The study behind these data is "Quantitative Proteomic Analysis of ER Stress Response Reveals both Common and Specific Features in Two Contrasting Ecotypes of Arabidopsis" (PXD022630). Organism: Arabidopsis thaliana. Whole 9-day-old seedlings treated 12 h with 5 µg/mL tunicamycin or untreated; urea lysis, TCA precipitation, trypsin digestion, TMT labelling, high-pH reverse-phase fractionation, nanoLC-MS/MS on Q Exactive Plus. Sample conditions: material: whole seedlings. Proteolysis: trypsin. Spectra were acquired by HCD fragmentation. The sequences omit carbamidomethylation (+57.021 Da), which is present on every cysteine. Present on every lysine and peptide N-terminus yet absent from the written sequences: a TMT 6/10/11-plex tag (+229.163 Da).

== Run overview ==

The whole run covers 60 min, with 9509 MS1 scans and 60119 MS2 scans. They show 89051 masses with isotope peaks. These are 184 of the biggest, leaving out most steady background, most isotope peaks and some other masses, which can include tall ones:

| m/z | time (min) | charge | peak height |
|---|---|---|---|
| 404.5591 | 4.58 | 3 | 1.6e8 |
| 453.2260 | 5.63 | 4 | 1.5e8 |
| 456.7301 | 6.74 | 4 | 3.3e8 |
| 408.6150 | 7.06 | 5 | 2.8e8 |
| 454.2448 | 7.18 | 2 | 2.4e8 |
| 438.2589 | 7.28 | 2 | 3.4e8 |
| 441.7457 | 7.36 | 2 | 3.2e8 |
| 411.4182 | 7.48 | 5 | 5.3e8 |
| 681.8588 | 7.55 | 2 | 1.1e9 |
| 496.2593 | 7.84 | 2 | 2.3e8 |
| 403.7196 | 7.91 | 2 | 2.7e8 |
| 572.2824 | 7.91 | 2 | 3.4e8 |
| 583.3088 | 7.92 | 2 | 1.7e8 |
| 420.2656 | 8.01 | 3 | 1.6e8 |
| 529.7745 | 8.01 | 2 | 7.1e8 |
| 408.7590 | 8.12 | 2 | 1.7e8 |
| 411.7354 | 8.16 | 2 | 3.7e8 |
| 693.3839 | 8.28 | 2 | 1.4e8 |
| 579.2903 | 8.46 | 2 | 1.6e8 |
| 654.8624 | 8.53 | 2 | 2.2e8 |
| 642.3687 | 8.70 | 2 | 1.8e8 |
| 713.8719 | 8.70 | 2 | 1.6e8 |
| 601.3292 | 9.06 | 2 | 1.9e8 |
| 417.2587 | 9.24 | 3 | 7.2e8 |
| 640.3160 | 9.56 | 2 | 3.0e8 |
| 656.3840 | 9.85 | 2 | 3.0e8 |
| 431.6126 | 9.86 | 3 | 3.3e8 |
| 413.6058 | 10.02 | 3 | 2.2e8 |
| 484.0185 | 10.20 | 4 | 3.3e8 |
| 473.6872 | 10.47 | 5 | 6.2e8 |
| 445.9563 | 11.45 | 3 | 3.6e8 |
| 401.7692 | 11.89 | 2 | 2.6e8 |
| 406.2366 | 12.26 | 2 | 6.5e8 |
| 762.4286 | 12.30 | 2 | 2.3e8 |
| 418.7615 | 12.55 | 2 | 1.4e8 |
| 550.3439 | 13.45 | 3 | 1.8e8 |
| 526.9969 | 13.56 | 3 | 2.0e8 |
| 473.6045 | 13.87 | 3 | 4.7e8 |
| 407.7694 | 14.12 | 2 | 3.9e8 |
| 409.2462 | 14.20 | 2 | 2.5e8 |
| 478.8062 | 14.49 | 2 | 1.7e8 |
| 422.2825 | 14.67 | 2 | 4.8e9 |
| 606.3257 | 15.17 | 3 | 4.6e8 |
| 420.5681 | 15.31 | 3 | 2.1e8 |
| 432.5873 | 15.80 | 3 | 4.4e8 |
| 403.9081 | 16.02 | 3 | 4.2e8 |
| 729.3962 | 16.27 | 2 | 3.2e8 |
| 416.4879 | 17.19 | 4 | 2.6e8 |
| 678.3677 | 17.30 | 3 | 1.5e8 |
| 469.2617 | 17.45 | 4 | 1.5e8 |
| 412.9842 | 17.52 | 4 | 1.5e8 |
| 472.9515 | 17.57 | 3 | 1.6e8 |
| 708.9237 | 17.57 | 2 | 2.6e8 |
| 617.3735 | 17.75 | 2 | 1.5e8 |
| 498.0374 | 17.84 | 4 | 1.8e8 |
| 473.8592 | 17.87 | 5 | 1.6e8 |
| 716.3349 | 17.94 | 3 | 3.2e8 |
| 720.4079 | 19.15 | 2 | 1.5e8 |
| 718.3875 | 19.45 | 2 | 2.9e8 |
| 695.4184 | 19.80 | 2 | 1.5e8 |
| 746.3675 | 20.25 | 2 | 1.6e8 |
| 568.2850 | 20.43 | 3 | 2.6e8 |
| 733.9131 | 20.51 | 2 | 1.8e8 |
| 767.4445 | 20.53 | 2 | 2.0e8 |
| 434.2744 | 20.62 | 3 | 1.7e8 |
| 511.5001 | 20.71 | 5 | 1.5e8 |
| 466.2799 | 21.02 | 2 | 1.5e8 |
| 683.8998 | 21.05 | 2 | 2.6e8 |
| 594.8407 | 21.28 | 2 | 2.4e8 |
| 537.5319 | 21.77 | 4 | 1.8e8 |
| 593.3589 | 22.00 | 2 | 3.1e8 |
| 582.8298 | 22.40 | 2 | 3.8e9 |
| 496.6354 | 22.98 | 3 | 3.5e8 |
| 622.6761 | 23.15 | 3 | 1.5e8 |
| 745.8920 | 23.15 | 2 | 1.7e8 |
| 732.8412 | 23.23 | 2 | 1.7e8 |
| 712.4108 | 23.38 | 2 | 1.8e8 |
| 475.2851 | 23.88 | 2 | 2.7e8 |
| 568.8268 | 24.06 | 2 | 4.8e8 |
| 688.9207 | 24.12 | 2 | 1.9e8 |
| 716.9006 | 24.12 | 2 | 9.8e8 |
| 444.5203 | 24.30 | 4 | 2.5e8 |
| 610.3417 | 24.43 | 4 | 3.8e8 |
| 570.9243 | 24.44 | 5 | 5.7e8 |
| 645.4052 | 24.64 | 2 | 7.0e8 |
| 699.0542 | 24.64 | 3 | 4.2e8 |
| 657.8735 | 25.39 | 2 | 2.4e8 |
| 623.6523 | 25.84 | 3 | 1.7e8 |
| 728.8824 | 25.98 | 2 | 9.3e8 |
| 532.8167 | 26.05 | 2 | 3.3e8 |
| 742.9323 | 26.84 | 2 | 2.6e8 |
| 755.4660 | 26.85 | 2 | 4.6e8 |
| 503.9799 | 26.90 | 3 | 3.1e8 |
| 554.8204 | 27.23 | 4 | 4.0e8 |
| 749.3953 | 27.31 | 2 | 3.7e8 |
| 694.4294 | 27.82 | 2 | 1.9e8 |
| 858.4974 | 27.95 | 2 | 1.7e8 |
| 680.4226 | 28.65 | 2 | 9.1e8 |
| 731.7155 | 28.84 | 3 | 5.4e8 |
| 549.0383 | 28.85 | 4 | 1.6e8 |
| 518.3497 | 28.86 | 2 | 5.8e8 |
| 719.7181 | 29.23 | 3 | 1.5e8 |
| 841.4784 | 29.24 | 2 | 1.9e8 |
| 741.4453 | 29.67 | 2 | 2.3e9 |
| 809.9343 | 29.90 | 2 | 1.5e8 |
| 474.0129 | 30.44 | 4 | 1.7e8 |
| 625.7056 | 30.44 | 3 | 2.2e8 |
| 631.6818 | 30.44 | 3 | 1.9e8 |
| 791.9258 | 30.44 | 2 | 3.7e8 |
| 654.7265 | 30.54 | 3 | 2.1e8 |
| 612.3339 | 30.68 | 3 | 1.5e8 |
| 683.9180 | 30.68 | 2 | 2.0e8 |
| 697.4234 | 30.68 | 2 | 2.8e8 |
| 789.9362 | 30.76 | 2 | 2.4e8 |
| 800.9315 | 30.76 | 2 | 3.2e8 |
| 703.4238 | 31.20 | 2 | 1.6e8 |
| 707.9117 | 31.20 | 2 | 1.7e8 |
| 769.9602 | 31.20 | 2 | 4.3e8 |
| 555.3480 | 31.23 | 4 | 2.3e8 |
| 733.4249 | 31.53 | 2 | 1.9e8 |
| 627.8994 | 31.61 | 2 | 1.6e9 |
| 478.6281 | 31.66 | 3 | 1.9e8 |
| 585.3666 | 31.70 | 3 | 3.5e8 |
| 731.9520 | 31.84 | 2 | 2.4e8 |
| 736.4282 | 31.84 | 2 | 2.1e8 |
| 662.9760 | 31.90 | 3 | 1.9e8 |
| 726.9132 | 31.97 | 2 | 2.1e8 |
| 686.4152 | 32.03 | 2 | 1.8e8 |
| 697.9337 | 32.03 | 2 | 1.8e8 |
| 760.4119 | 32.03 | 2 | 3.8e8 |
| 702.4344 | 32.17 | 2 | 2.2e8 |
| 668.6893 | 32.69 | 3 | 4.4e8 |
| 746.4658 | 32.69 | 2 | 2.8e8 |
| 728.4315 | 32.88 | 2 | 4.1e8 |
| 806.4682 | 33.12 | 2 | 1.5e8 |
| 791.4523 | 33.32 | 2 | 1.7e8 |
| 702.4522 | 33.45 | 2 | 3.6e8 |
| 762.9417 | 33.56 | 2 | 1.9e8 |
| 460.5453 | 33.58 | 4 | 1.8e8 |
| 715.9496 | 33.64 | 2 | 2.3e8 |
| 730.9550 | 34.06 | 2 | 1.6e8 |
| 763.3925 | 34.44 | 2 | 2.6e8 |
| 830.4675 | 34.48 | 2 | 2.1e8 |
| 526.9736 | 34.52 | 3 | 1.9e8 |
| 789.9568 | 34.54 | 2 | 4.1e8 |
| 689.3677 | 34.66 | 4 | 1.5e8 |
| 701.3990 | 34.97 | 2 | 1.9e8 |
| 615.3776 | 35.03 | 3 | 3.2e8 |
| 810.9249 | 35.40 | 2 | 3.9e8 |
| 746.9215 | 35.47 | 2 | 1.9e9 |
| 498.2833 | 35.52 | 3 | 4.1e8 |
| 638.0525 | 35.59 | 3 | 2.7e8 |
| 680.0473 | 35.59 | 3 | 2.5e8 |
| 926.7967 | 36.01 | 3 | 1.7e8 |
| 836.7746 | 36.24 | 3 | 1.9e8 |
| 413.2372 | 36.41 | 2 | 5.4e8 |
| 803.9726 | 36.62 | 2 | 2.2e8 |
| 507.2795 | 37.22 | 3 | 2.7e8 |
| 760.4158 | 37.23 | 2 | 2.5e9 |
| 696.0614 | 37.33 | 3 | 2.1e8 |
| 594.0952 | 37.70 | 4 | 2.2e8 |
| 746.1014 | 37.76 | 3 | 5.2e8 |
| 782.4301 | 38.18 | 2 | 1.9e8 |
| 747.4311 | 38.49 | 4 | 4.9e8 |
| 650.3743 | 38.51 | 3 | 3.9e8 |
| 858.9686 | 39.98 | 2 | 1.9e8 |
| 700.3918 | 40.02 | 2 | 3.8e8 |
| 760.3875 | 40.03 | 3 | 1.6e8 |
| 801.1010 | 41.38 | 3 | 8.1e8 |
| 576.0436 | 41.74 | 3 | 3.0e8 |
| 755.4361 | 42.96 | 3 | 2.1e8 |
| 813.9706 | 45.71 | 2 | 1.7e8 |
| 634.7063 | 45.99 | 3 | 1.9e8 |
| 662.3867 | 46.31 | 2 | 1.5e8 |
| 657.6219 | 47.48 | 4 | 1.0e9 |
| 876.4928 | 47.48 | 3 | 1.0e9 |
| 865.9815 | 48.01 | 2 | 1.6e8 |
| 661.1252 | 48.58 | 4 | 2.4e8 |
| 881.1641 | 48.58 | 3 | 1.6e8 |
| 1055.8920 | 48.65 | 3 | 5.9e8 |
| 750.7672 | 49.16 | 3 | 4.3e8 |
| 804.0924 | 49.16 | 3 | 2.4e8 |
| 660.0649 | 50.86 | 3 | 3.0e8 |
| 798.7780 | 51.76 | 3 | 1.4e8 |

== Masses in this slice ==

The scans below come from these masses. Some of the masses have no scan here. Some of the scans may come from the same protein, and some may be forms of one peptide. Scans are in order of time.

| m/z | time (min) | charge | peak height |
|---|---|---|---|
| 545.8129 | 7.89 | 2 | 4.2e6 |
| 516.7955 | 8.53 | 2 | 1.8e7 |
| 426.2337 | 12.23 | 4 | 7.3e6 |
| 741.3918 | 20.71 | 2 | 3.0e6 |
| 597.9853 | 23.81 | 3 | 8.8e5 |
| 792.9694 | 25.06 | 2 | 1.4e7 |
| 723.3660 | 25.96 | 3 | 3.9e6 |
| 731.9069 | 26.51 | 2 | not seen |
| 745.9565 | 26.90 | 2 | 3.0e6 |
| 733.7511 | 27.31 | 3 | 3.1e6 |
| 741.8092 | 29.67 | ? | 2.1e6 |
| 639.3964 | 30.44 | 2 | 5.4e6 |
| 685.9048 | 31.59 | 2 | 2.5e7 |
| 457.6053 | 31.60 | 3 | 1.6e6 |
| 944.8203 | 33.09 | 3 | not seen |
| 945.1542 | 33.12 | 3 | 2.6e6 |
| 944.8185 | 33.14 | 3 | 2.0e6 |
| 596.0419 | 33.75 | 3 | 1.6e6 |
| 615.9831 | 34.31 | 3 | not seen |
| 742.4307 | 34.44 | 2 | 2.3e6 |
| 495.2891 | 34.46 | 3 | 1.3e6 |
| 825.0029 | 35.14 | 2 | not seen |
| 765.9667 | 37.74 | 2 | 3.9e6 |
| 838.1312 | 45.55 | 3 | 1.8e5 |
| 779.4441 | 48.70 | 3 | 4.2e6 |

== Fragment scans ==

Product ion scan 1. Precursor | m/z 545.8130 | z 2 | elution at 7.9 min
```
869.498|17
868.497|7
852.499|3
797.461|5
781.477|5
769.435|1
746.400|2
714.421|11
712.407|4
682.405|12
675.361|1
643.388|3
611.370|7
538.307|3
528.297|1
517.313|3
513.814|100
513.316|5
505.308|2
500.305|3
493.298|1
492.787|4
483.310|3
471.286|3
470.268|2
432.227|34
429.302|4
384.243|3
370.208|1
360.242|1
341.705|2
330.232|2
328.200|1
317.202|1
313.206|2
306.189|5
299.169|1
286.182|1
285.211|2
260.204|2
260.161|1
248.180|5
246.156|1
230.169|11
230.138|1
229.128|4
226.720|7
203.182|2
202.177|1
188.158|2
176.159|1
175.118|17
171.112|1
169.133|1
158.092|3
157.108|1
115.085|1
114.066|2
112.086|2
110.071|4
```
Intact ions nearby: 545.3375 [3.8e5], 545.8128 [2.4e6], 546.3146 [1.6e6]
Putative peptide: M[Oxidation]AVQAVAR
P(correct): 0.90
Protein: NAD-dependent malic enzyme 2, mitochondrial (NAD-ME2, Q8L7K9)
Marked peaks: 112.09 (imm(R-NH3)), 157.11 (y1-H2O), 158.09 (y1-NH3), 175.12 (y1), 229.13 (y2-NH3), 230.17 (whole tag), 246.16 (y2), 328.20 (y3-NH3), 384.24 (b2-CH4SO), 483.31 (b3-CH4SO), 513.81 (parent-CH4SO++), 611.37 (b4-CH4SO), 643.39 (y6), 675.36 (b4), 682.41 (b5-CH4SO), 714.42 (y7), 746.40 (b5), 781.48 (b6-CH4SO), 852.50 (b7-CH4SO)

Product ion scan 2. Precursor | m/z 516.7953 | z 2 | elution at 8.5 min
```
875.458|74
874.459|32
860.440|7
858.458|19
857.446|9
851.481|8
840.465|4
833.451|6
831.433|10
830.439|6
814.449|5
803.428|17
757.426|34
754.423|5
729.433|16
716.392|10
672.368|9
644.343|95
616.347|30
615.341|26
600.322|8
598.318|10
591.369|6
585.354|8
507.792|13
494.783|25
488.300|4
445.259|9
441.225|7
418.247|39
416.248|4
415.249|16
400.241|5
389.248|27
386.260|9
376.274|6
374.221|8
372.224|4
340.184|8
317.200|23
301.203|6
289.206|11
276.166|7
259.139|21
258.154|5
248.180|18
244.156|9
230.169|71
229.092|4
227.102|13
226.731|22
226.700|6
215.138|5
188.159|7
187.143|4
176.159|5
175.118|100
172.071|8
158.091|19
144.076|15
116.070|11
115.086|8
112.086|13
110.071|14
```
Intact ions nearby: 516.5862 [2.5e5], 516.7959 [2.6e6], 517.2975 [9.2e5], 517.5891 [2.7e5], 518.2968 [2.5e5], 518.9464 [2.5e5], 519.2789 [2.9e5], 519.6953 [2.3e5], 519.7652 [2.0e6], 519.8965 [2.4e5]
Putative peptide: STPELTR
P(correct): 0.99
Protein: LIM domain-containing protein WLIM2b (WLIM2B, Q9M047)
Marked peaks: 112.09 (imm(R-NH3)), 158.09 (y1-NH3), 175.12 (y1), 187.14 (int. LT-CO), 215.14 (int. LT), 227.10 (int. PE), 230.17 (whole tag), 258.15 (y2-H2O), 259.14 (y2-NH3), 276.17 (y2), 289.21 (a1), 317.20 (b1), 340.18 (int. PEL), 372.22 (y3-NH3), 389.25 (y3), 400.24 (b2-H2O), 418.25 (b2), 441.23 (int. TPEL), 507.79 (parent-H2O++), 598.32 (y5-NH3), 615.34 (y5), 616.35 (a4), 644.34 (b4), 716.39 (y6), 729.43 (a5), 757.43 (b5), 840.47 (b6-H2O)

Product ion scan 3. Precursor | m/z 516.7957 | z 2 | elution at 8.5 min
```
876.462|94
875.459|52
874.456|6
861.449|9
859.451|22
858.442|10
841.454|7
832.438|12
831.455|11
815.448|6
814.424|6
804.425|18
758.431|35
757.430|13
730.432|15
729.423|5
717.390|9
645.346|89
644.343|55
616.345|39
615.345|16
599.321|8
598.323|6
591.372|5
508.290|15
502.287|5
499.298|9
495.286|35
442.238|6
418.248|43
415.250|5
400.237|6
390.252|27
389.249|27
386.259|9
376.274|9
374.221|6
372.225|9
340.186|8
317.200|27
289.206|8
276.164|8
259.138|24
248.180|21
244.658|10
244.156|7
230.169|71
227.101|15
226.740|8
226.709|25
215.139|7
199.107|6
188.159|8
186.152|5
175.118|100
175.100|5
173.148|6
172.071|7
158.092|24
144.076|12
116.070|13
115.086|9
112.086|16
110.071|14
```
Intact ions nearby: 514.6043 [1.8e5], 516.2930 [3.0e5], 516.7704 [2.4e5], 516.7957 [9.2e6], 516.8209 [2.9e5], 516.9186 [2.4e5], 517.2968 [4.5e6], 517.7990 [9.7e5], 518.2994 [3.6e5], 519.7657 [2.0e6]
Same precursor as scan 2 and at about the same time. Shared peaks include that scan's b1, b2, b4, b5, y1, y2, y3 and y5.
Putative peptide: STPELTR
P(correct): 0.99
Protein: LIM domain-containing protein WLIM2b (WLIM2B, Q9M047)
Marked peaks: 112.09 (imm(R-NH3)), 158.09 (y1-NH3), 175.12 (y1), 230.17 (whole tag), 259.14 (y2-NH3), 276.16 (y2), 289.21 (a1), 317.20 (b1), 340.19 (int. PEL), 372.23 (y3-NH3), 389.25 (y3), 390.25 (a2), 400.24 (b2-H2O), 418.25 (b2), 598.32 (y5-NH3), 615.35 (y5), 616.35 (a4), 644.34 (b4), 729.42 (a5), 757.43 (b5)

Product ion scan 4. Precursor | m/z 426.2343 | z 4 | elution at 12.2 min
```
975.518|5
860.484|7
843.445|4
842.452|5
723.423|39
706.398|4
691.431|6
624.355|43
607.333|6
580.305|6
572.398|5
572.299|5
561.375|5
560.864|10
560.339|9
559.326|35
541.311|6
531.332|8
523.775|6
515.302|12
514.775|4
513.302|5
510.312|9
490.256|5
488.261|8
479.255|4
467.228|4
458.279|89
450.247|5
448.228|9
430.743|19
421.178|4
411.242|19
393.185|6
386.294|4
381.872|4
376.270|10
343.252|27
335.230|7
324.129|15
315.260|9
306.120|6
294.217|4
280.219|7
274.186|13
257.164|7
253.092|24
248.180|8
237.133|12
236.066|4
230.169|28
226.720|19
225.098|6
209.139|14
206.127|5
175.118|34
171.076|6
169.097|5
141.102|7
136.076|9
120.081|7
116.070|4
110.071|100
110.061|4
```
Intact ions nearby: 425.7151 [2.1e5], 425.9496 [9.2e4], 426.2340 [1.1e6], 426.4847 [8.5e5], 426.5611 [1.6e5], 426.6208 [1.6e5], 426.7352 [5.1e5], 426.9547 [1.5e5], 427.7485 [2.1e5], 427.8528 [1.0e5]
Putative peptide: LDTPADHVNVHVR
P(correct): 0.99
Protein: Maltase (AT9943_LOCUS18913, A0A7G2FDZ4)
Marked peaks: 110.07 (imm(H)), 141.10 (int. PA-CO), 169.10 (int. PA), 175.12 (y1), 206.13 (y3++), 209.14 (int. HV-CO), 225.10 (int. DH-CO), 230.17 (whole tag), 237.13 (int. HV), 253.09 (int. DH), 257.16 (y2-NH3), 274.19 (y2), 315.26 (a1), 324.13 (int. ADH), 343.25 (b1), 381.87 (y10+++), 411.24 (y3), 421.18 (int. PADH), 430.74 (y7++), 450.25 (int. HVNV), 458.28 (b2), 479.26 (y8-H2O++), 488.26 (y8++), 490.26 (b7++), 510.31 (y4), 514.78 (y9-H2O++), 523.78 (y9++), 531.33 (a3), 541.31 (b3-H2O), 559.33 (b3), 560.34 (b3 isotope), 572.30 (y10++), 607.33 (y5-NH3), 624.36 (y5), 706.40 (y6-NH3), 723.42 (y6), 842.45 (b6), 843.45 (y7-NH3), 860.48 (y7), 975.52 (y8)

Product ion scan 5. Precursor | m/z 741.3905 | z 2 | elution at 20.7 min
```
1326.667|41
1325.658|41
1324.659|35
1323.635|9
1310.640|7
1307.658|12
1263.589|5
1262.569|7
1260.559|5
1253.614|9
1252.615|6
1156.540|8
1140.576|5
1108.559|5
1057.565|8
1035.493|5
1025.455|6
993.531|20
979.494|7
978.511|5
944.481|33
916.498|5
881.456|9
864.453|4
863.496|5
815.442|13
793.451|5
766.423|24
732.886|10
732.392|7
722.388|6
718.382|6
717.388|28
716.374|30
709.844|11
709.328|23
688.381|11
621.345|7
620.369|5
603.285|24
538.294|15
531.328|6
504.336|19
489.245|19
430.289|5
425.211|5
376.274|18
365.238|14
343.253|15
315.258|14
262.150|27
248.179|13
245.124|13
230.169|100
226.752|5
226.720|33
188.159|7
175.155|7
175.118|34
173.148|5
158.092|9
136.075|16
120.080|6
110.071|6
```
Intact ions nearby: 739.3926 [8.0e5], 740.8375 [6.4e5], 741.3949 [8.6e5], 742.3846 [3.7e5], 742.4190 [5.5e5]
Putative peptide: GSDNIVEIYSR
P(correct): 0.99
Protein: Homoserine dehydrogenase (AXX17_At5g21030, A0A178U956)
Marked peaks: 136.08 (imm(Y)), 158.09 (y1-NH3), 175.12 (y1), 230.17 (whole tag), 245.12 (y2-NH3), 262.15 (y2), 425.21 (y3), 489.25 (b3), 538.29 (y4), 603.29 (b4), 688.38 (a5), 716.37 (b5), 717.39 (b5 isotope), 718.38 (b5 2nd isotope), 815.44 (b6), 916.50 (a7), 944.48 (b7), 993.53 (y8), 1057.57 (b8), 1108.56 (y9), 1307.66 (b10)

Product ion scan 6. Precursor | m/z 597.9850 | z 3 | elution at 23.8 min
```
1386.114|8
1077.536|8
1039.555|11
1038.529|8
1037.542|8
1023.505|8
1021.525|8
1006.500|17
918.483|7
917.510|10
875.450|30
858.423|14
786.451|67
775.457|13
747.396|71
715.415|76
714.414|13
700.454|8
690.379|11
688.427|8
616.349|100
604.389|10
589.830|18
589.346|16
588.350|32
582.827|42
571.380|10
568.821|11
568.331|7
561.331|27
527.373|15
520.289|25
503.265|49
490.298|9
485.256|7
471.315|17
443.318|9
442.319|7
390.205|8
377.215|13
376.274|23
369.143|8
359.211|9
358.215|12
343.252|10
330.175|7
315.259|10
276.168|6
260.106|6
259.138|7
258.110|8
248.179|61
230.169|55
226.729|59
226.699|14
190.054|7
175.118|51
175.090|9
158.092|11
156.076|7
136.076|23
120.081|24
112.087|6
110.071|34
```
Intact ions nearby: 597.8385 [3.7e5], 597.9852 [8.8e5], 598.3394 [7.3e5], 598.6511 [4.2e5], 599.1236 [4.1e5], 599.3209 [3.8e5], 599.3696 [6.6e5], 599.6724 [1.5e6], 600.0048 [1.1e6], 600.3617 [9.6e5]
Putative peptide: EGSIVAMQGEALTTR
P(correct): 0.99
Protein: Maltase (AT9943_LOCUS18913, A0A7G2FDZ4)
Marked peaks: 112.09 (imm(R-NH3)), 158.09 (y1-NH3), 175.12 (y1), 230.17 (whole tag), 258.11 (int. GEA), 259.14 (y2-NH3), 260.11 (int. MQ), 276.17 (y2), 359.21 (b1), 377.22 (y3), 485.26 (b3-H2O), 490.30 (y4), 503.27 (b3), 561.33 (y5), 588.35 (a4), 589.35 (a4 isotope), 616.35 (b4), 690.38 (y6), 715.42 (b5), 747.40 (y7), 786.45 (b6), 858.42 (y8-NH3), 875.45 (y8), 917.51 (b7), 1006.50 (y9), 1077.54 (y10)

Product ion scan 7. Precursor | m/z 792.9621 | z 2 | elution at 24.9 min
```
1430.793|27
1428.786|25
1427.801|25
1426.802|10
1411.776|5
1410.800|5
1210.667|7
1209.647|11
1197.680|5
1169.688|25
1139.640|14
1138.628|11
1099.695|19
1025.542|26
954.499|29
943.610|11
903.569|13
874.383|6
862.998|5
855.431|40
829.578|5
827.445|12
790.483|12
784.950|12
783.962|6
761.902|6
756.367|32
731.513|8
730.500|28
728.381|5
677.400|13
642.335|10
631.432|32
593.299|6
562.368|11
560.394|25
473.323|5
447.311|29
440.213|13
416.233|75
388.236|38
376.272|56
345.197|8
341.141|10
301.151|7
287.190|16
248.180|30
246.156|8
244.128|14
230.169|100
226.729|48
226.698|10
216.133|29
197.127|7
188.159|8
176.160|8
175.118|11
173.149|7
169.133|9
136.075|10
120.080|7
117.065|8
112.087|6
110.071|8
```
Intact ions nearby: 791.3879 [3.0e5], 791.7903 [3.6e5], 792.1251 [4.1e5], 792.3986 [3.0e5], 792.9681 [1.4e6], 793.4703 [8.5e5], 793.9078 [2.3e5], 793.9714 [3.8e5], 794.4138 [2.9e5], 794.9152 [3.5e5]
Putative peptide: GEPENVVALAK
P(correct): 0.90
Protein: NAD-dependent malic enzyme 2, mitochondrial (NAD-ME2, Q8L7K9)
Marked peaks: 230.17 (whole tag), 287.19 (b1), 341.14 (int. PEN), 376.27 (y1), 388.24 (a2), 416.23 (b2), 440.21 (int. PENV), 447.31 (y2), 560.39 (y3), 631.43 (y4), 642.34 (b4), 728.38 (a5), 730.50 (y5), 731.51 (y5 isotope), 756.37 (b5), 783.96 (parent-H2O++), 827.45 (a6), 829.58 (y6), 855.43 (b6), 943.61 (y7), 954.50 (b7), 1025.54 (b8), 1138.63 (b9), 1139.64 (b9 isotope), 1169.69 (y9), 1209.65 (b10), 1210.67 (b10 isotope)

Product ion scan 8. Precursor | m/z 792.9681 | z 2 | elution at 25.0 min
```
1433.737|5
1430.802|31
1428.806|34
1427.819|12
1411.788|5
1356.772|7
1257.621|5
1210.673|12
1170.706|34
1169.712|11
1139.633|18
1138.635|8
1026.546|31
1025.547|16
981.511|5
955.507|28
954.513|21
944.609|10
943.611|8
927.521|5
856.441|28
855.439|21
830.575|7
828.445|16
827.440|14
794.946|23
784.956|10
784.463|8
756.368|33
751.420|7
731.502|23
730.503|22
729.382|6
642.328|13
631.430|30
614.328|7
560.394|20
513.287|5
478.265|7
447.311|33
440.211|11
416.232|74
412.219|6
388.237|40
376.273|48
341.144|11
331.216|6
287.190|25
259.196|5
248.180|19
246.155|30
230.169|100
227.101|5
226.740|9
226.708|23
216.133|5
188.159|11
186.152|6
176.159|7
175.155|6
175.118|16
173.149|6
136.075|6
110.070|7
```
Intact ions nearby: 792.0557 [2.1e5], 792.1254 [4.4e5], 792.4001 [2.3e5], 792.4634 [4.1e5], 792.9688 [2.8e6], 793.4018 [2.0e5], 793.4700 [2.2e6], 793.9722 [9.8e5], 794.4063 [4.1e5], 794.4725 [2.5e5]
Same precursor as scan 7 and at about the same time. Recurring here: that scan's b9, y1, y2, y3, y4, y5, y7 and y9.
Putative peptide: GEPENVVALAK
P(correct): 0.99
Protein: NAD-dependent malic enzyme 2, mitochondrial (NAD-ME2, Q8L7K9)
Marked peaks: 230.17 (whole tag), 259.20 (a1), 287.19 (b1), 341.14 (int. PEN), 376.27 (y1), 388.24 (a2), 416.23 (b2), 440.21 (int. PENV), 447.31 (y2), 513.29 (b3), 560.39 (y3), 614.33 (a4), 631.43 (y4), 642.33 (b4), 730.50 (y5), 756.37 (b5), 784.46 (parent-NH3++), 784.96 (parent-NH3++ isotope), 827.44 (a6), 855.44 (b6), 943.61 (y7), 954.51 (b7), 1025.55 (b8), 1138.64 (b9), 1169.71 (y9)

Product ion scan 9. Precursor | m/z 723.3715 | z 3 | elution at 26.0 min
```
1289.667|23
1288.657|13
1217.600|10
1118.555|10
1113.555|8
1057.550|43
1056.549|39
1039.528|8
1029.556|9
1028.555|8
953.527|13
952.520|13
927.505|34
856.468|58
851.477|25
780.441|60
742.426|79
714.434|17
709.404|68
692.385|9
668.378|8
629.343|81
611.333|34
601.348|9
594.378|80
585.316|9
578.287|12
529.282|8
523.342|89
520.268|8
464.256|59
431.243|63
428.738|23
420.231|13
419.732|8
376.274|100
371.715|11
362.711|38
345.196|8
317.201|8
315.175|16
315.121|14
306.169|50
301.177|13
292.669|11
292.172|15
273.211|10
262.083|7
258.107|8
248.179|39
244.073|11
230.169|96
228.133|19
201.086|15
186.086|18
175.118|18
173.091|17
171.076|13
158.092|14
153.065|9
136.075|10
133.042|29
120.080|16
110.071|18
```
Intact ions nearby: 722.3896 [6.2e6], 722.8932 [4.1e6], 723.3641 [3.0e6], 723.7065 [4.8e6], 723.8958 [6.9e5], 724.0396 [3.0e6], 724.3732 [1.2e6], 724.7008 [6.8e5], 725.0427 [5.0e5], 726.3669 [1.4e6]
Putative peptide: SNPTLNAECTAADAFK
P(correct): 0.99
Protein: NAD-dependent malic enzyme 2, mitochondrial (NAD-ME2, Q8L7K9)
Marked peaks: 120.08 (imm(F)), 133.04 (imm(C(cam))), 158.09 (int. NA-CO), 173.09 (int. TA), 186.09 (int. NA), 201.09 (int. AE), 228.13 (int. LN), 230.17 (whole tag), 244.07 (int. CT-H2O), 258.11 (int. AAD), 262.08 (int. CT), 317.20 (b1), 376.27 (y1), 431.24 (b2), 523.34 (y2), 594.38 (y3), 601.35 (a4), 611.33 (b4-H2O), 629.34 (b4), 692.39 (y4-NH3), 709.40 (y4), 714.43 (a5), 742.43 (b5), 780.44 (y5), 851.48 (y6), 856.47 (b6), 927.51 (b7), 952.52 (y7), 953.53 (y7 isotope), 1028.56 (a8), 1029.56 (a8 isotope), 1039.53 (b8-NH3), 1056.55 (b8), 1057.55 (b8 isotope)

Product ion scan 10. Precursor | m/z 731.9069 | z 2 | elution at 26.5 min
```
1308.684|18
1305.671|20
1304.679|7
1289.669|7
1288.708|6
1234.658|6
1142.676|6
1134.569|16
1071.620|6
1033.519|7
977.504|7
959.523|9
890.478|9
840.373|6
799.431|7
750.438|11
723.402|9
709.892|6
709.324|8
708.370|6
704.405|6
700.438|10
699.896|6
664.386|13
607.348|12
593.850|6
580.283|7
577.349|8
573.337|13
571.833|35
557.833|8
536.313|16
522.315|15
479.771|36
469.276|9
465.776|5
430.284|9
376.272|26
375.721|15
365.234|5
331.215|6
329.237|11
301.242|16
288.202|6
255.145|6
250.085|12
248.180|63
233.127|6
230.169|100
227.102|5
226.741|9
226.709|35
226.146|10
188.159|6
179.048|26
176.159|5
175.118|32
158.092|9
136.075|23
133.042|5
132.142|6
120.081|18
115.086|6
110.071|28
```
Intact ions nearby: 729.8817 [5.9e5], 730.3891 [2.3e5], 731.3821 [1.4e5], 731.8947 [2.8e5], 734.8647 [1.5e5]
Putative peptide: VTFSPESPLTR
P(correct): 0.99
Protein: SLH domain-containing protein (Q9FHB9)
Marked peaks: 120.08 (imm(F)), 158.09 (y1-NH3), 175.12 (y1), 230.17 (whole tag), 301.24 (a1), 329.24 (b1), 430.28 (b2), 469.28 (y4-NH3), 573.34 (y5), 577.35 (b3), 664.39 (b4), 723.40 (parent-NH3++), 799.43 (y7), 890.48 (b6), 959.52 (b7-H2O), 977.50 (b7), 1033.52 (y9), 1134.57 (y10), 1288.71 (b10)

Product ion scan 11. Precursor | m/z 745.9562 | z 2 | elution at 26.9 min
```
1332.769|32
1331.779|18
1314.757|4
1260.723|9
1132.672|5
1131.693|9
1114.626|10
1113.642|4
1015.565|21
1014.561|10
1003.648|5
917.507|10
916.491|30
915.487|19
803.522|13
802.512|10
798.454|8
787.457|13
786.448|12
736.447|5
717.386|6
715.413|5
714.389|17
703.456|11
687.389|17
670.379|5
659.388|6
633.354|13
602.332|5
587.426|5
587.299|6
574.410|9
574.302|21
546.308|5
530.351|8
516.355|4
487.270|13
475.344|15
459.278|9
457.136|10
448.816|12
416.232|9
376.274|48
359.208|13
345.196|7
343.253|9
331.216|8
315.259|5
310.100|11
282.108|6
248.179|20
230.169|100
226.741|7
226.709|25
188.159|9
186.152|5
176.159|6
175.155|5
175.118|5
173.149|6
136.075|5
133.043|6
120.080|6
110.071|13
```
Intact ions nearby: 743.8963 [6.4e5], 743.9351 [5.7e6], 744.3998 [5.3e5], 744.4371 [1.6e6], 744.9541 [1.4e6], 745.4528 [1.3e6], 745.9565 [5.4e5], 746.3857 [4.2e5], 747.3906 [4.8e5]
Putative peptide: EGASIVEVVK picked at isotope +2
P(correct): 0.99
Protein: NAD-dependent malic enzyme 2, mitochondrial (NAD-ME2, Q8L7K9)
Marked peaks: 230.17 (whole tag), 331.22 (a1), 359.21 (b1), 376.27 (y1), 416.23 (b2), 459.28 (a3), 475.34 (y2), 487.27 (b3), 546.31 (a4), 574.30 (b4), 574.41 (y3), 659.39 (a5), 687.39 (b5), 703.46 (y4), 736.45 (parent-NH3++), 786.45 (b6), 787.46 (b6 isotope), 802.51 (y5), 803.52 (y5 isotope), 915.49 (b7), 916.49 (b7 isotope), 917.51 (b7 2nd isotope), 1014.56 (b8), 1015.57 (b8 isotope), 1113.64 (b9)

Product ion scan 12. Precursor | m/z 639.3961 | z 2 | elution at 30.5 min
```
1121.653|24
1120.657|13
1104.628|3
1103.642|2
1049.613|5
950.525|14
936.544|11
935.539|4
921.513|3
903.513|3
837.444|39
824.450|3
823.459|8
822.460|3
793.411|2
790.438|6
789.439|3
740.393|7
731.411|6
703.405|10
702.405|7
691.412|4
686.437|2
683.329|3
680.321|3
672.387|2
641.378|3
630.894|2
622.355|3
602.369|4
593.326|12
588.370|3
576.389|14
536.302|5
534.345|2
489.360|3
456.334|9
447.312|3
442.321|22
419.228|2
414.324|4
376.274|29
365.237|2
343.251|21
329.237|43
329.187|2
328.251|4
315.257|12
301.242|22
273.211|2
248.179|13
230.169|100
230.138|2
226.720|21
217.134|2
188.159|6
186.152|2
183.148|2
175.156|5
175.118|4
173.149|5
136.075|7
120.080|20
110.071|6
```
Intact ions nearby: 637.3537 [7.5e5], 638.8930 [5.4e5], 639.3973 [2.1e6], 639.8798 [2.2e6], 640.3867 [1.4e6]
Putative peptide: IIMDSIK
P(correct): 0.99
Protein: Homoserine dehydrogenase (AXX17_At5g21030, A0A178U956)
Marked peaks: 230.17 (whole tag), 315.26 (a1), 343.25 (b1), 376.27 (y1), 456.33 (b2), 489.36 (y2), 576.39 (y3), 630.89 (parent-NH3++), 691.41 (y4), 702.41 (b4), 789.44 (b5), 822.46 (y5), 935.54 (y6)

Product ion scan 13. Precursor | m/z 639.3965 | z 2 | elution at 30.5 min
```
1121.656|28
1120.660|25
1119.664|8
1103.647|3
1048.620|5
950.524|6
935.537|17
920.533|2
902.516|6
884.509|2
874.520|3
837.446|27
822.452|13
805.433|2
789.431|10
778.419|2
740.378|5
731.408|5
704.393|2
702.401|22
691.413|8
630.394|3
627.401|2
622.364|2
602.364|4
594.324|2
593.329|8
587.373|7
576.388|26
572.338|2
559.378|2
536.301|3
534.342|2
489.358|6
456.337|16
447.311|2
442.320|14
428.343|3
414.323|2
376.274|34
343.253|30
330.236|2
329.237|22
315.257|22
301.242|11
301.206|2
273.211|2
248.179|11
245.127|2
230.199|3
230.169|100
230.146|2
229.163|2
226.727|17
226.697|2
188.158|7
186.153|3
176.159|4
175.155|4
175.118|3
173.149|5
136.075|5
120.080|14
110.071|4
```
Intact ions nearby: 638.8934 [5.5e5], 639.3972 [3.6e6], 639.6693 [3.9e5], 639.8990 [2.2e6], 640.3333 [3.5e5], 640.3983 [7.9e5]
The same precursor as scan 12 and at about the same time. Shared peaks include scan 12's b4, b5, y1, y2, y3, y4, y5 and y6.
Putative peptide: IIMDSIK
P(correct): 0.99
Protein: Homoserine dehydrogenase (AXX17_At5g21030, A0A178U956)
Marked peaks: 230.17 (whole tag), 315.26 (a1), 343.25 (b1), 376.27 (y1), 428.34 (a2), 456.34 (b2), 489.36 (y2), 559.38 (a3), 576.39 (y3), 587.37 (b3), 630.39 (parent-H2O++), 691.41 (y4), 702.40 (b4), 789.43 (b5), 805.43 (y5-NH3), 822.45 (y5), 874.52 (a6), 884.51 (b6-H2O), 902.52 (b6), 935.54 (y6)

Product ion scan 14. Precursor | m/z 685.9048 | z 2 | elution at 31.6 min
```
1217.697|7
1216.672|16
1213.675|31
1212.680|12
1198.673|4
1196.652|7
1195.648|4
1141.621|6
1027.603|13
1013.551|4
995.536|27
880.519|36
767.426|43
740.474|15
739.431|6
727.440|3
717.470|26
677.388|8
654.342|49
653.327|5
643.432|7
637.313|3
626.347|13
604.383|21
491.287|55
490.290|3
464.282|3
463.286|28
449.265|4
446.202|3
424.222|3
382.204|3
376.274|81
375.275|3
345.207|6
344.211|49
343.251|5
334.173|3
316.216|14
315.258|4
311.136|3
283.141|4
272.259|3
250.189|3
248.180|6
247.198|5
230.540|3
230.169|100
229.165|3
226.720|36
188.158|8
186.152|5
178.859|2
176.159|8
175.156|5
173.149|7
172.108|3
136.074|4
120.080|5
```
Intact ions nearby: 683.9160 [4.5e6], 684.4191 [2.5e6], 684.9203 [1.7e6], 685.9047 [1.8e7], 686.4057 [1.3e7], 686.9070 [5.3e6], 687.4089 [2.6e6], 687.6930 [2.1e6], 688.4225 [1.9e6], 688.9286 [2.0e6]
Putative peptide: NFYLIDK
P(correct): 0.85
Other candidates: NFYIEVK (confidence 0.10)
Protein: NAD-dependent malic enzyme 2, mitochondrial (NAD-ME2, Q8L7K9)
Marked peaks (top candidate): 120.08 (imm(F)), 136.07 (imm(Y)), 230.17 (whole tag), 283.14 (int. FY-CO), 311.14 (int. FY), 316.22 (a1), 344.21 (b1), 376.27 (y1), 424.22 (int. FYL), 463.29 (a2), 464.28 (a2 isotope), 604.38 (y3), 626.35 (a3), 637.31 (b3-NH3), 654.34 (b3), 677.39 (parent-NH3++), 717.47 (y4), 739.43 (a4), 767.43 (b4), 880.52 (b5), 995.54 (b6), 1027.60 (y6)

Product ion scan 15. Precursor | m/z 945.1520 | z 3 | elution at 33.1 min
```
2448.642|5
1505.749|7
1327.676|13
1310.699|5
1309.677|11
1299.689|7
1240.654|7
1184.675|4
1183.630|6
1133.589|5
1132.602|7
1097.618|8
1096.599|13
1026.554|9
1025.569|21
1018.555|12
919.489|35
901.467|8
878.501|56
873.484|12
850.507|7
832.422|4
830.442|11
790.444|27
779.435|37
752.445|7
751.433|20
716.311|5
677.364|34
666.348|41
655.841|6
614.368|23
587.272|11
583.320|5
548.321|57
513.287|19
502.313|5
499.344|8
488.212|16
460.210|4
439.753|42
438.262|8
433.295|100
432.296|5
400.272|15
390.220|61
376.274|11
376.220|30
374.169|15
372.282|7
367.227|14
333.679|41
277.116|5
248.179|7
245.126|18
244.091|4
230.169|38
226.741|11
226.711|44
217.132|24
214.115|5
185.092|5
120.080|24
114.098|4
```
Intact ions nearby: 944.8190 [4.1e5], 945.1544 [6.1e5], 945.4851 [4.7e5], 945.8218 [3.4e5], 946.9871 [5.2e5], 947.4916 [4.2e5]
Putative peptide: HAGGNIVFASGSPFENVELEN[Deamidated]GK picked at isotope +1
P(correct): 0.90
Protein: NAD-dependent malic enzyme 2, mitochondrial (NAD-ME2, Q8L7K9)
Marked peaks: 120.08 (imm(F)), 185.09 (int. SP), 214.12 (int. NV), 217.13 (int. PF-CO), 230.17 (whole tag), 244.09 (int. EN), 245.13 (int. PF), 277.12 (int. FE), 333.68 (b5++), 367.23 (b1), 374.17 (int. PFE), 376.27 (y1), 390.22 (b6++), 433.30 (y2), 438.26 (b2), 439.75 (b7++), 488.21 (int. PFEN), 513.29 (b8++), 548.32 (y3), 583.32 (b10-H2O++), 587.27 (int. PFENV), 655.84 (b12-NH3++), 666.35 (b5), 677.36 (y4), 716.31 (int. PFENVE), 751.43 (a6), 752.45 (a6 isotope), 779.44 (b6), 790.44 (y5), 850.51 (a7), 878.50 (b7), 901.47 (y6-H2O), 919.49 (y6), 1018.56 (y7), 1025.57 (b8), 1096.60 (b9), 1097.62 (b9 isotope), 1132.60 (y8), 1133.59 (y8 isotope), 1183.63 (b10), 1240.65 (b11), 1299.69 (a12), 1309.68 (b12-H2O), 1310.70 (b12-H2O isotope), 1327.68 (b12), 1505.75 (y11)

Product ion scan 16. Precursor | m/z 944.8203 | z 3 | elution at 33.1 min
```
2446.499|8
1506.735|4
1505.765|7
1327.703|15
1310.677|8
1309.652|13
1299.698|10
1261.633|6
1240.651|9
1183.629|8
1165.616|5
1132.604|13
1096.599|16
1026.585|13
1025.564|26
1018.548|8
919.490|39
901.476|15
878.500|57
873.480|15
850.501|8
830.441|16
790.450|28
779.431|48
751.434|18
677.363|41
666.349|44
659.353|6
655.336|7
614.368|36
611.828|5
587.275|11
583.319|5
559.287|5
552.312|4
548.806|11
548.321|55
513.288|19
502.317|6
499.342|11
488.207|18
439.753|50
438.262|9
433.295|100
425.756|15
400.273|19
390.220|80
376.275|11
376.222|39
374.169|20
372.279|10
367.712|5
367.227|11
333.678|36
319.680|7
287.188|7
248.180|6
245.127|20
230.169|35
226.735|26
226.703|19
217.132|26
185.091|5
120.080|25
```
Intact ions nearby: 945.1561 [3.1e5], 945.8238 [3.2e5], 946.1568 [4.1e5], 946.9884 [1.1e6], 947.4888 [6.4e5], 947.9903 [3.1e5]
Putative peptide: HAGGNIVFASGSPFENVELEN[Deamidated]GK
P(correct): 0.99
Protein: NAD-dependent malic enzyme 2, mitochondrial (NAD-ME2, Q8L7K9)
Marked peaks: 120.08 (imm(F)), 185.09 (int. SP), 217.13 (int. PF-CO), 230.17 (whole tag), 245.13 (int. PF), 333.68 (b5++), 367.23 (b1), 374.17 (int. PFE), 376.28 (y1), 390.22 (b6++), 433.30 (y2), 438.26 (b2), 439.75 (b7++), 488.21 (int. PFEN), 513.29 (b8++), 548.32 (y3), 548.81 (b9++), 552.31 (b4), 583.32 (b10-H2O++), 587.28 (int. PFENV), 611.83 (b11-H2O++), 655.34 (b12-H2O++), 659.35 (y4-H2O), 666.35 (b5), 677.36 (y4), 751.43 (a6), 779.43 (b6), 790.45 (y5), 850.50 (a7), 878.50 (b7), 901.48 (y6-H2O), 919.49 (y6), 1018.55 (y7), 1025.56 (b8), 1026.59 (b8 isotope), 1096.60 (b9), 1132.60 (y8), 1165.62 (b10-H2O), 1183.63 (b10), 1240.65 (b11), 1261.63 (y9), 1299.70 (a12), 1310.68 (b12-NH3), 1327.70 (b12), 1505.77 (y11)

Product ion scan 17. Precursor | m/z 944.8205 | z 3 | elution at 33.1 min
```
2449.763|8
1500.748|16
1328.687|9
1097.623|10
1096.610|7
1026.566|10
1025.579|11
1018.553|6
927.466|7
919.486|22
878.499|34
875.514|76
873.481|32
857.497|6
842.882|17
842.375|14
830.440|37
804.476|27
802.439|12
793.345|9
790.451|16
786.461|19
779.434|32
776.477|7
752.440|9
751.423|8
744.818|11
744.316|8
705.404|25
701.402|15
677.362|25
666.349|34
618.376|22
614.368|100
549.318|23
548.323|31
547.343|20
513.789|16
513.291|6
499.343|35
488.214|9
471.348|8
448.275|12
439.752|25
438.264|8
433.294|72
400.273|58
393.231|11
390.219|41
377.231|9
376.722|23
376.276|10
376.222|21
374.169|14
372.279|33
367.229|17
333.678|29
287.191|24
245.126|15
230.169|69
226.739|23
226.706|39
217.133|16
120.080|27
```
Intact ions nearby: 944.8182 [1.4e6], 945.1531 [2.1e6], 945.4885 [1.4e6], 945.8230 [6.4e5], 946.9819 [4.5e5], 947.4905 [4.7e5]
The same precursor as scan 16 and at about the same time. The peaks in common include that scan's b9, y1, y2, y3, y4, y5, y6 and y7.
Putative peptide: HAGGNIVFASGSPFENVELEN[Deamidated]GK
P(correct): 0.98
Protein: NAD-dependent malic enzyme 2, mitochondrial (NAD-ME2, Q8L7K9)
Marked peaks: 120.08 (imm(F)), 230.17 (whole tag), 333.68 (b5++), 367.23 (b1), 374.17 (int. PFE), 376.28 (y1), 390.22 (b6++), 433.29 (y2), 438.26 (b2), 439.75 (b7++), 488.21 (int. PFEN), 513.29 (b8++), 548.32 (y3), 549.32 (y3 isotope), 666.35 (b5), 677.36 (y4), 779.43 (b6), 790.45 (y5), 878.50 (b7), 919.49 (y6), 1018.55 (y7), 1025.58 (b8), 1026.57 (b8 isotope), 1096.61 (b9)

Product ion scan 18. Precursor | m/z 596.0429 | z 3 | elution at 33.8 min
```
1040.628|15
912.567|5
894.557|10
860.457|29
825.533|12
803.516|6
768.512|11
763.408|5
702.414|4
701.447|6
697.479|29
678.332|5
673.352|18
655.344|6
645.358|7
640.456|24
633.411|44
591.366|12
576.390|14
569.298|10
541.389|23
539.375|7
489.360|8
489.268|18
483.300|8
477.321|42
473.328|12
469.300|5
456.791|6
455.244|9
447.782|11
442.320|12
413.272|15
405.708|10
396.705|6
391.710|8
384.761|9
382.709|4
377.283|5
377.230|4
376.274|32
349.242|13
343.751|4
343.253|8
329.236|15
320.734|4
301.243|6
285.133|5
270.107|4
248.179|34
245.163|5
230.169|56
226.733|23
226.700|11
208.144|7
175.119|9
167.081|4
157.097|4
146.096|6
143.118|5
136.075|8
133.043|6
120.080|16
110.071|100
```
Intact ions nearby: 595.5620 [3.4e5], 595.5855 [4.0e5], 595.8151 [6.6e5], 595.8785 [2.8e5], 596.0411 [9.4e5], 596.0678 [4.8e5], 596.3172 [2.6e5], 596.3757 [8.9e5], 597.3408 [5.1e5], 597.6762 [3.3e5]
Putative peptide: IVVVGAGSAGLGVTK
P(correct): 0.99
Protein: NAD-dependent malic enzyme 2, mitochondrial (NAD-ME2, Q8L7K9)
Marked peaks: 230.17 (whole tag), 343.25 (b1), 376.27 (y1), 377.28 (y1 isotope), 442.32 (b2), 477.32 (y2), 541.39 (b3), 576.39 (y3), 633.41 (y4), 640.46 (b4), 697.48 (b5), 768.51 (b6), 803.52 (y6), 825.53 (b7), 894.56 (b8-H2O), 912.57 (b8), 1040.63 (b10)

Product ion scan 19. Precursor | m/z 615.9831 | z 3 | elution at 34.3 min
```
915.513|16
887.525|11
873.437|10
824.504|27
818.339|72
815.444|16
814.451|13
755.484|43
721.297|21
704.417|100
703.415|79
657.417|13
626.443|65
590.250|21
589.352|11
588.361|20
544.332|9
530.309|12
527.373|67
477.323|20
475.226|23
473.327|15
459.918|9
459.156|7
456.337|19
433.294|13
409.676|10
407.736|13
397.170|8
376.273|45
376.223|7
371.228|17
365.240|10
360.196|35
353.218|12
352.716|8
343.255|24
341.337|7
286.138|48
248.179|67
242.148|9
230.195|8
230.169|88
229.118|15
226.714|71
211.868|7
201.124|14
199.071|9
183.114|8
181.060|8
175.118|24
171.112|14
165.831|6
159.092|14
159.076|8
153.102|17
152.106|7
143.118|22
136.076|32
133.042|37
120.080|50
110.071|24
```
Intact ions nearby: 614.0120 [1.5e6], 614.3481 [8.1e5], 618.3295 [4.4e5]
Putative peptide: LIAVECIPMDDQGR
P(correct): 0.99
Protein: Uncharacterized protein (At3g03560, F4J152)
Marked peaks: 133.04 (imm(C(cam))), 175.12 (y1), 230.17 (whole tag), 343.26 (b1), 360.20 (y3), 409.68 (y7++), 456.34 (b2), 459.16 (int. PMDD), 475.23 (y4), 527.37 (b3), 590.25 (y5), 626.44 (b4), 721.30 (y6), 755.48 (b5), 818.34 (y7), 887.53 (a6), 915.51 (b6)

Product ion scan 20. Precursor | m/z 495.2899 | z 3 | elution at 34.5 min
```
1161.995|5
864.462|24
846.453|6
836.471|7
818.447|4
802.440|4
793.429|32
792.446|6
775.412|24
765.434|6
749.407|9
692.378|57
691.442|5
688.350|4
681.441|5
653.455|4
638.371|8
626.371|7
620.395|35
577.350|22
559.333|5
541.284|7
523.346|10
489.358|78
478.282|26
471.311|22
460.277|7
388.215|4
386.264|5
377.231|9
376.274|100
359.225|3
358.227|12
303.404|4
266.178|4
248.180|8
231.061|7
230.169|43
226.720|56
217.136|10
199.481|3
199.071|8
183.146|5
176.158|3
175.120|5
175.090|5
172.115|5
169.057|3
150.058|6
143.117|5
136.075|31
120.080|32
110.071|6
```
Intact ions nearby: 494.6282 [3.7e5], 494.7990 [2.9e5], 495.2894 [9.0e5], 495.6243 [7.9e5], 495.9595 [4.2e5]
Putative peptide: FTVDTAMLK
P(correct): 0.99
Protein: Ribonucleoside-diphosphate reductase large subunit (RNR1, Q9SJ20)
Marked peaks: 120.08 (imm(F)), 230.17 (whole tag), 376.27 (y1), 377.23 (b1), 460.28 (b2-H2O), 478.28 (b2), 489.36 (y2), 559.33 (b3-H2O), 577.35 (b3), 620.40 (y3), 691.44 (y4), 692.38 (b4), 765.43 (a5), 775.41 (b5-H2O), 793.43 (b5), 836.47 (a6), 846.45 (b6-H2O), 864.46 (b6)

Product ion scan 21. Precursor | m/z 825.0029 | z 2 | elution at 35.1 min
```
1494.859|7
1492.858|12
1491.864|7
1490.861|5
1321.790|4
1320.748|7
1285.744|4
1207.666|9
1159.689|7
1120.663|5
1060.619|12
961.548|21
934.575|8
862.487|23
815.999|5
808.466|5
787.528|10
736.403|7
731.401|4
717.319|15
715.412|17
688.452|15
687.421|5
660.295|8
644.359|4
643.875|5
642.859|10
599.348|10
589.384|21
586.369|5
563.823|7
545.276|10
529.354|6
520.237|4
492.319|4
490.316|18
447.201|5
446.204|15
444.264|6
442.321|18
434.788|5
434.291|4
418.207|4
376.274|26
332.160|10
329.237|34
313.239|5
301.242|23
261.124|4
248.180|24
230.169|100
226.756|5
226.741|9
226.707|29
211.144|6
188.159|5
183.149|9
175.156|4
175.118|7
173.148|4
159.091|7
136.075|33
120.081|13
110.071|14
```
Putative peptide: VLSGEFVVVNK
P(correct): 0.99
Protein: Ribonucleoside-diphosphate reductase large subunit (RNR1, Q9SJ20)
Marked peaks: 120.08 (imm(F)), 230.17 (whole tag), 301.24 (a1), 329.24 (b1), 376.27 (y1), 442.32 (b2), 490.32 (y2), 529.35 (b3), 586.37 (b4), 589.38 (y3), 687.42 (a5), 688.45 (y4), 715.41 (b5), 787.53 (y5), 816.00 (parent-H2O++), 862.49 (b6), 934.58 (y6), 961.55 (b7), 1060.62 (b8), 1120.66 (y8), 1159.69 (b9), 1207.67 (y9), 1320.75 (y10)

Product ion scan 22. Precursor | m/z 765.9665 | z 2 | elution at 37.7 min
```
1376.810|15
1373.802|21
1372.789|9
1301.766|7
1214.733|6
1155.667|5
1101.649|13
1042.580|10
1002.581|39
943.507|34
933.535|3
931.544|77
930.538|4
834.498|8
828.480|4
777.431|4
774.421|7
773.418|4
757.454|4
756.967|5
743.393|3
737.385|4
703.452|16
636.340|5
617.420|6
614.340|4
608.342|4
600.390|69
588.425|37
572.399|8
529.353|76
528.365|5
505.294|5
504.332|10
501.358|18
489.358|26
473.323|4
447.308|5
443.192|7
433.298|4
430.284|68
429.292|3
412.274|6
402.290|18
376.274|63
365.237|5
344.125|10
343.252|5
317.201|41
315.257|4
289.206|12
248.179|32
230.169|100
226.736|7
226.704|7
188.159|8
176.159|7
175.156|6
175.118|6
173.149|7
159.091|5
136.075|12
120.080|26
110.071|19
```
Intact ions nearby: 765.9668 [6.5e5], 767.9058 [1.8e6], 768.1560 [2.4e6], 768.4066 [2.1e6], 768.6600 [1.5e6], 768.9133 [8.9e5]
Putative peptide: SLVAPMDVLK
P(correct): 0.99
Protein: Homoserine dehydrogenase (AXX17_At5g21030, A0A178U956)
Marked peaks: 230.17 (whole tag), 289.21 (a1), 317.20 (b1), 344.13 (int. PMD), 376.27 (y1), 402.29 (a2), 412.27 (b2-H2O), 430.28 (b2), 443.19 (int. PMDV), 489.36 (y2), 501.36 (a3), 529.35 (b3), 572.40 (a4), 588.43 (y3), 600.39 (b4), 703.45 (y4), 756.97 (parent-H2O++), 757.45 (parent-NH3++), 828.48 (b6), 834.50 (y5), 931.54 (y6), 943.51 (b7), 1002.58 (y7), 1042.58 (b8), 1101.65 (y8), 1155.67 (b9), 1214.73 (y9)

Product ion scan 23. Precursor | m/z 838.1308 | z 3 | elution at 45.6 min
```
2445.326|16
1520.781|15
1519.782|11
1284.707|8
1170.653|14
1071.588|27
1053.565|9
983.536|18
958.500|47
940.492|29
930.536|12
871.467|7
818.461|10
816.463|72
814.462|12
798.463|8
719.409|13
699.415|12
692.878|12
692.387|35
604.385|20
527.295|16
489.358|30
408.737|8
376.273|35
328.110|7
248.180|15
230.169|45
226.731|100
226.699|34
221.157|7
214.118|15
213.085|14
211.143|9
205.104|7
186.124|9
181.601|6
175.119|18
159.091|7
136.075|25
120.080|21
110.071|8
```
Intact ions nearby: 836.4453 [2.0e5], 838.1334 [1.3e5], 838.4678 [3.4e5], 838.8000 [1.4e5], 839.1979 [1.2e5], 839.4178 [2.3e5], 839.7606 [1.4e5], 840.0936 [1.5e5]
Putative peptide: LINEN[Deamidated]GSIVNVAEIPDDLK
P(correct): 0.98
Protein: Ribonucleoside-diphosphate reductase large subunit (RNR1, Q9SJ20)
Marked peaks: 186.12 (int. VN-CO), 211.14 (int. IP), 213.09 (int. PD), 214.12 (int. VN), 230.17 (whole tag), 328.11 (int. PDD), 376.27 (y1), 408.74 (y5++), 489.36 (y2), 604.39 (y3), 699.42 (b4), 719.41 (y4), 798.46 (y5-H2O), 814.46 (b5), 816.46 (y5), 871.47 (b6), 940.49 (b7-H2O), 958.50 (b7), 1053.57 (b8-H2O), 1071.59 (b8), 1170.65 (b9), 1284.71 (b10)

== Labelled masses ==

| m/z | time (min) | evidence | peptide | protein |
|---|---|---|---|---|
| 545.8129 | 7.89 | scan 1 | M[Oxidation]AVQAVAR | NAD-ME2 |
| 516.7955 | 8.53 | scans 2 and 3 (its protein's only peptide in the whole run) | STPELTR | WLIM2B (rests on one peptide) |
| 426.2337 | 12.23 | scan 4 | LDTPADHVNVHVR | Maltase (A0A7G2FDZ4) |
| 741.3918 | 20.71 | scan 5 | GSDNIVEIYSR | Homoserine dehydrogenase (A0A178U956) |
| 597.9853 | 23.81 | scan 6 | EGSIVAMQGEALTTR | Maltase (A0A7G2FDZ4) |
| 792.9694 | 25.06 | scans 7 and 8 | GEPENVVALAK | NAD-ME2 |
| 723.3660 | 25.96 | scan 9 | SNPTLNAECTAADAFK | NAD-ME2 |
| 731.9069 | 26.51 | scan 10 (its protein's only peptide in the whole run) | VTFSPESPLTR | SLH domain-containing protein (Q9FHB9) (rests on one peptide) |
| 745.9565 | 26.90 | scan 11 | EGASIVEVVK picked at isotope +2 | NAD-ME2 |
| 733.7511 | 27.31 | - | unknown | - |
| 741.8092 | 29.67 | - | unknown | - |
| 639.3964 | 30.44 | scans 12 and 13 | IIMDSIK | Homoserine dehydrogenase (A0A178U956) |
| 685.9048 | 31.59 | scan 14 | NFYLIDK | NAD-ME2 |
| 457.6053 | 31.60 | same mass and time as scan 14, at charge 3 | NFYLIDK | NAD-ME2 |
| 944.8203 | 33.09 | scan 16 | HAGGNIVFASGSPFENVELEN[Deamidated]GK | NAD-ME2 |
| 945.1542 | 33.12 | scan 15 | HAGGNIVFASGSPFENVELEN[Deamidated]GK picked at isotope +1 | NAD-ME2 |
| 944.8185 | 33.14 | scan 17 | HAGGNIVFASGSPFENVELEN[Deamidated]GK | NAD-ME2 |
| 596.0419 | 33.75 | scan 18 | IVVVGAGSAGLGVTK | NAD-ME2 |
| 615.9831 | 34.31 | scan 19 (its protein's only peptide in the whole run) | LIAVECIPMDDQGR | Uncharacterized protein (F4J152) (rests on one peptide) |
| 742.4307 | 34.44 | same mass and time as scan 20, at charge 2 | FTVDTAMLK | RNR1 |
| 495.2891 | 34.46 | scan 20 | FTVDTAMLK | RNR1 |
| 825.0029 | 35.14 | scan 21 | VLSGEFVVVNK | RNR1 |
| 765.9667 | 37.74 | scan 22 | SLVAPMDVLK | Homoserine dehydrogenase (A0A178U956) |
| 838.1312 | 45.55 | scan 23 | LINEN[Deamidated]GSIVNVAEIPDDLK | RNR1 |
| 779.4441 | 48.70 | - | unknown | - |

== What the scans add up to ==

- Scans 1, 7, 8, 9, 11, 14, 15, 16, 17 and 18: 7 peptides of NAD-dependent malic enzyme 2, mitochondrial (NAD-ME2, Q8L7K9). These scans cover residues 95-105, 333-355, 367-373, 400-409 and 448-486 of its 607 residues.
- Scans 4 and 6: 2 peptides of Maltase (AT9943_LOCUS18913, A0A7G2FDZ4). These scans cover residues 1155-1182 of its 1324 residues.
- Scans 5, 12, 13 and 22: 3 peptides of Homoserine dehydrogenase (AXX17_At5g21030, A0A178U956). These scans cover residues 46-55, 253-259 and 333-343 of its 378 residues.
- Scans 20, 21 and 23: 3 peptides of Ribonucleoside-diphosphate reductase large subunit (RNR1, Q9SJ20). These scans cover residues 648-658, 678-696 and 769-777 of its 816 residues.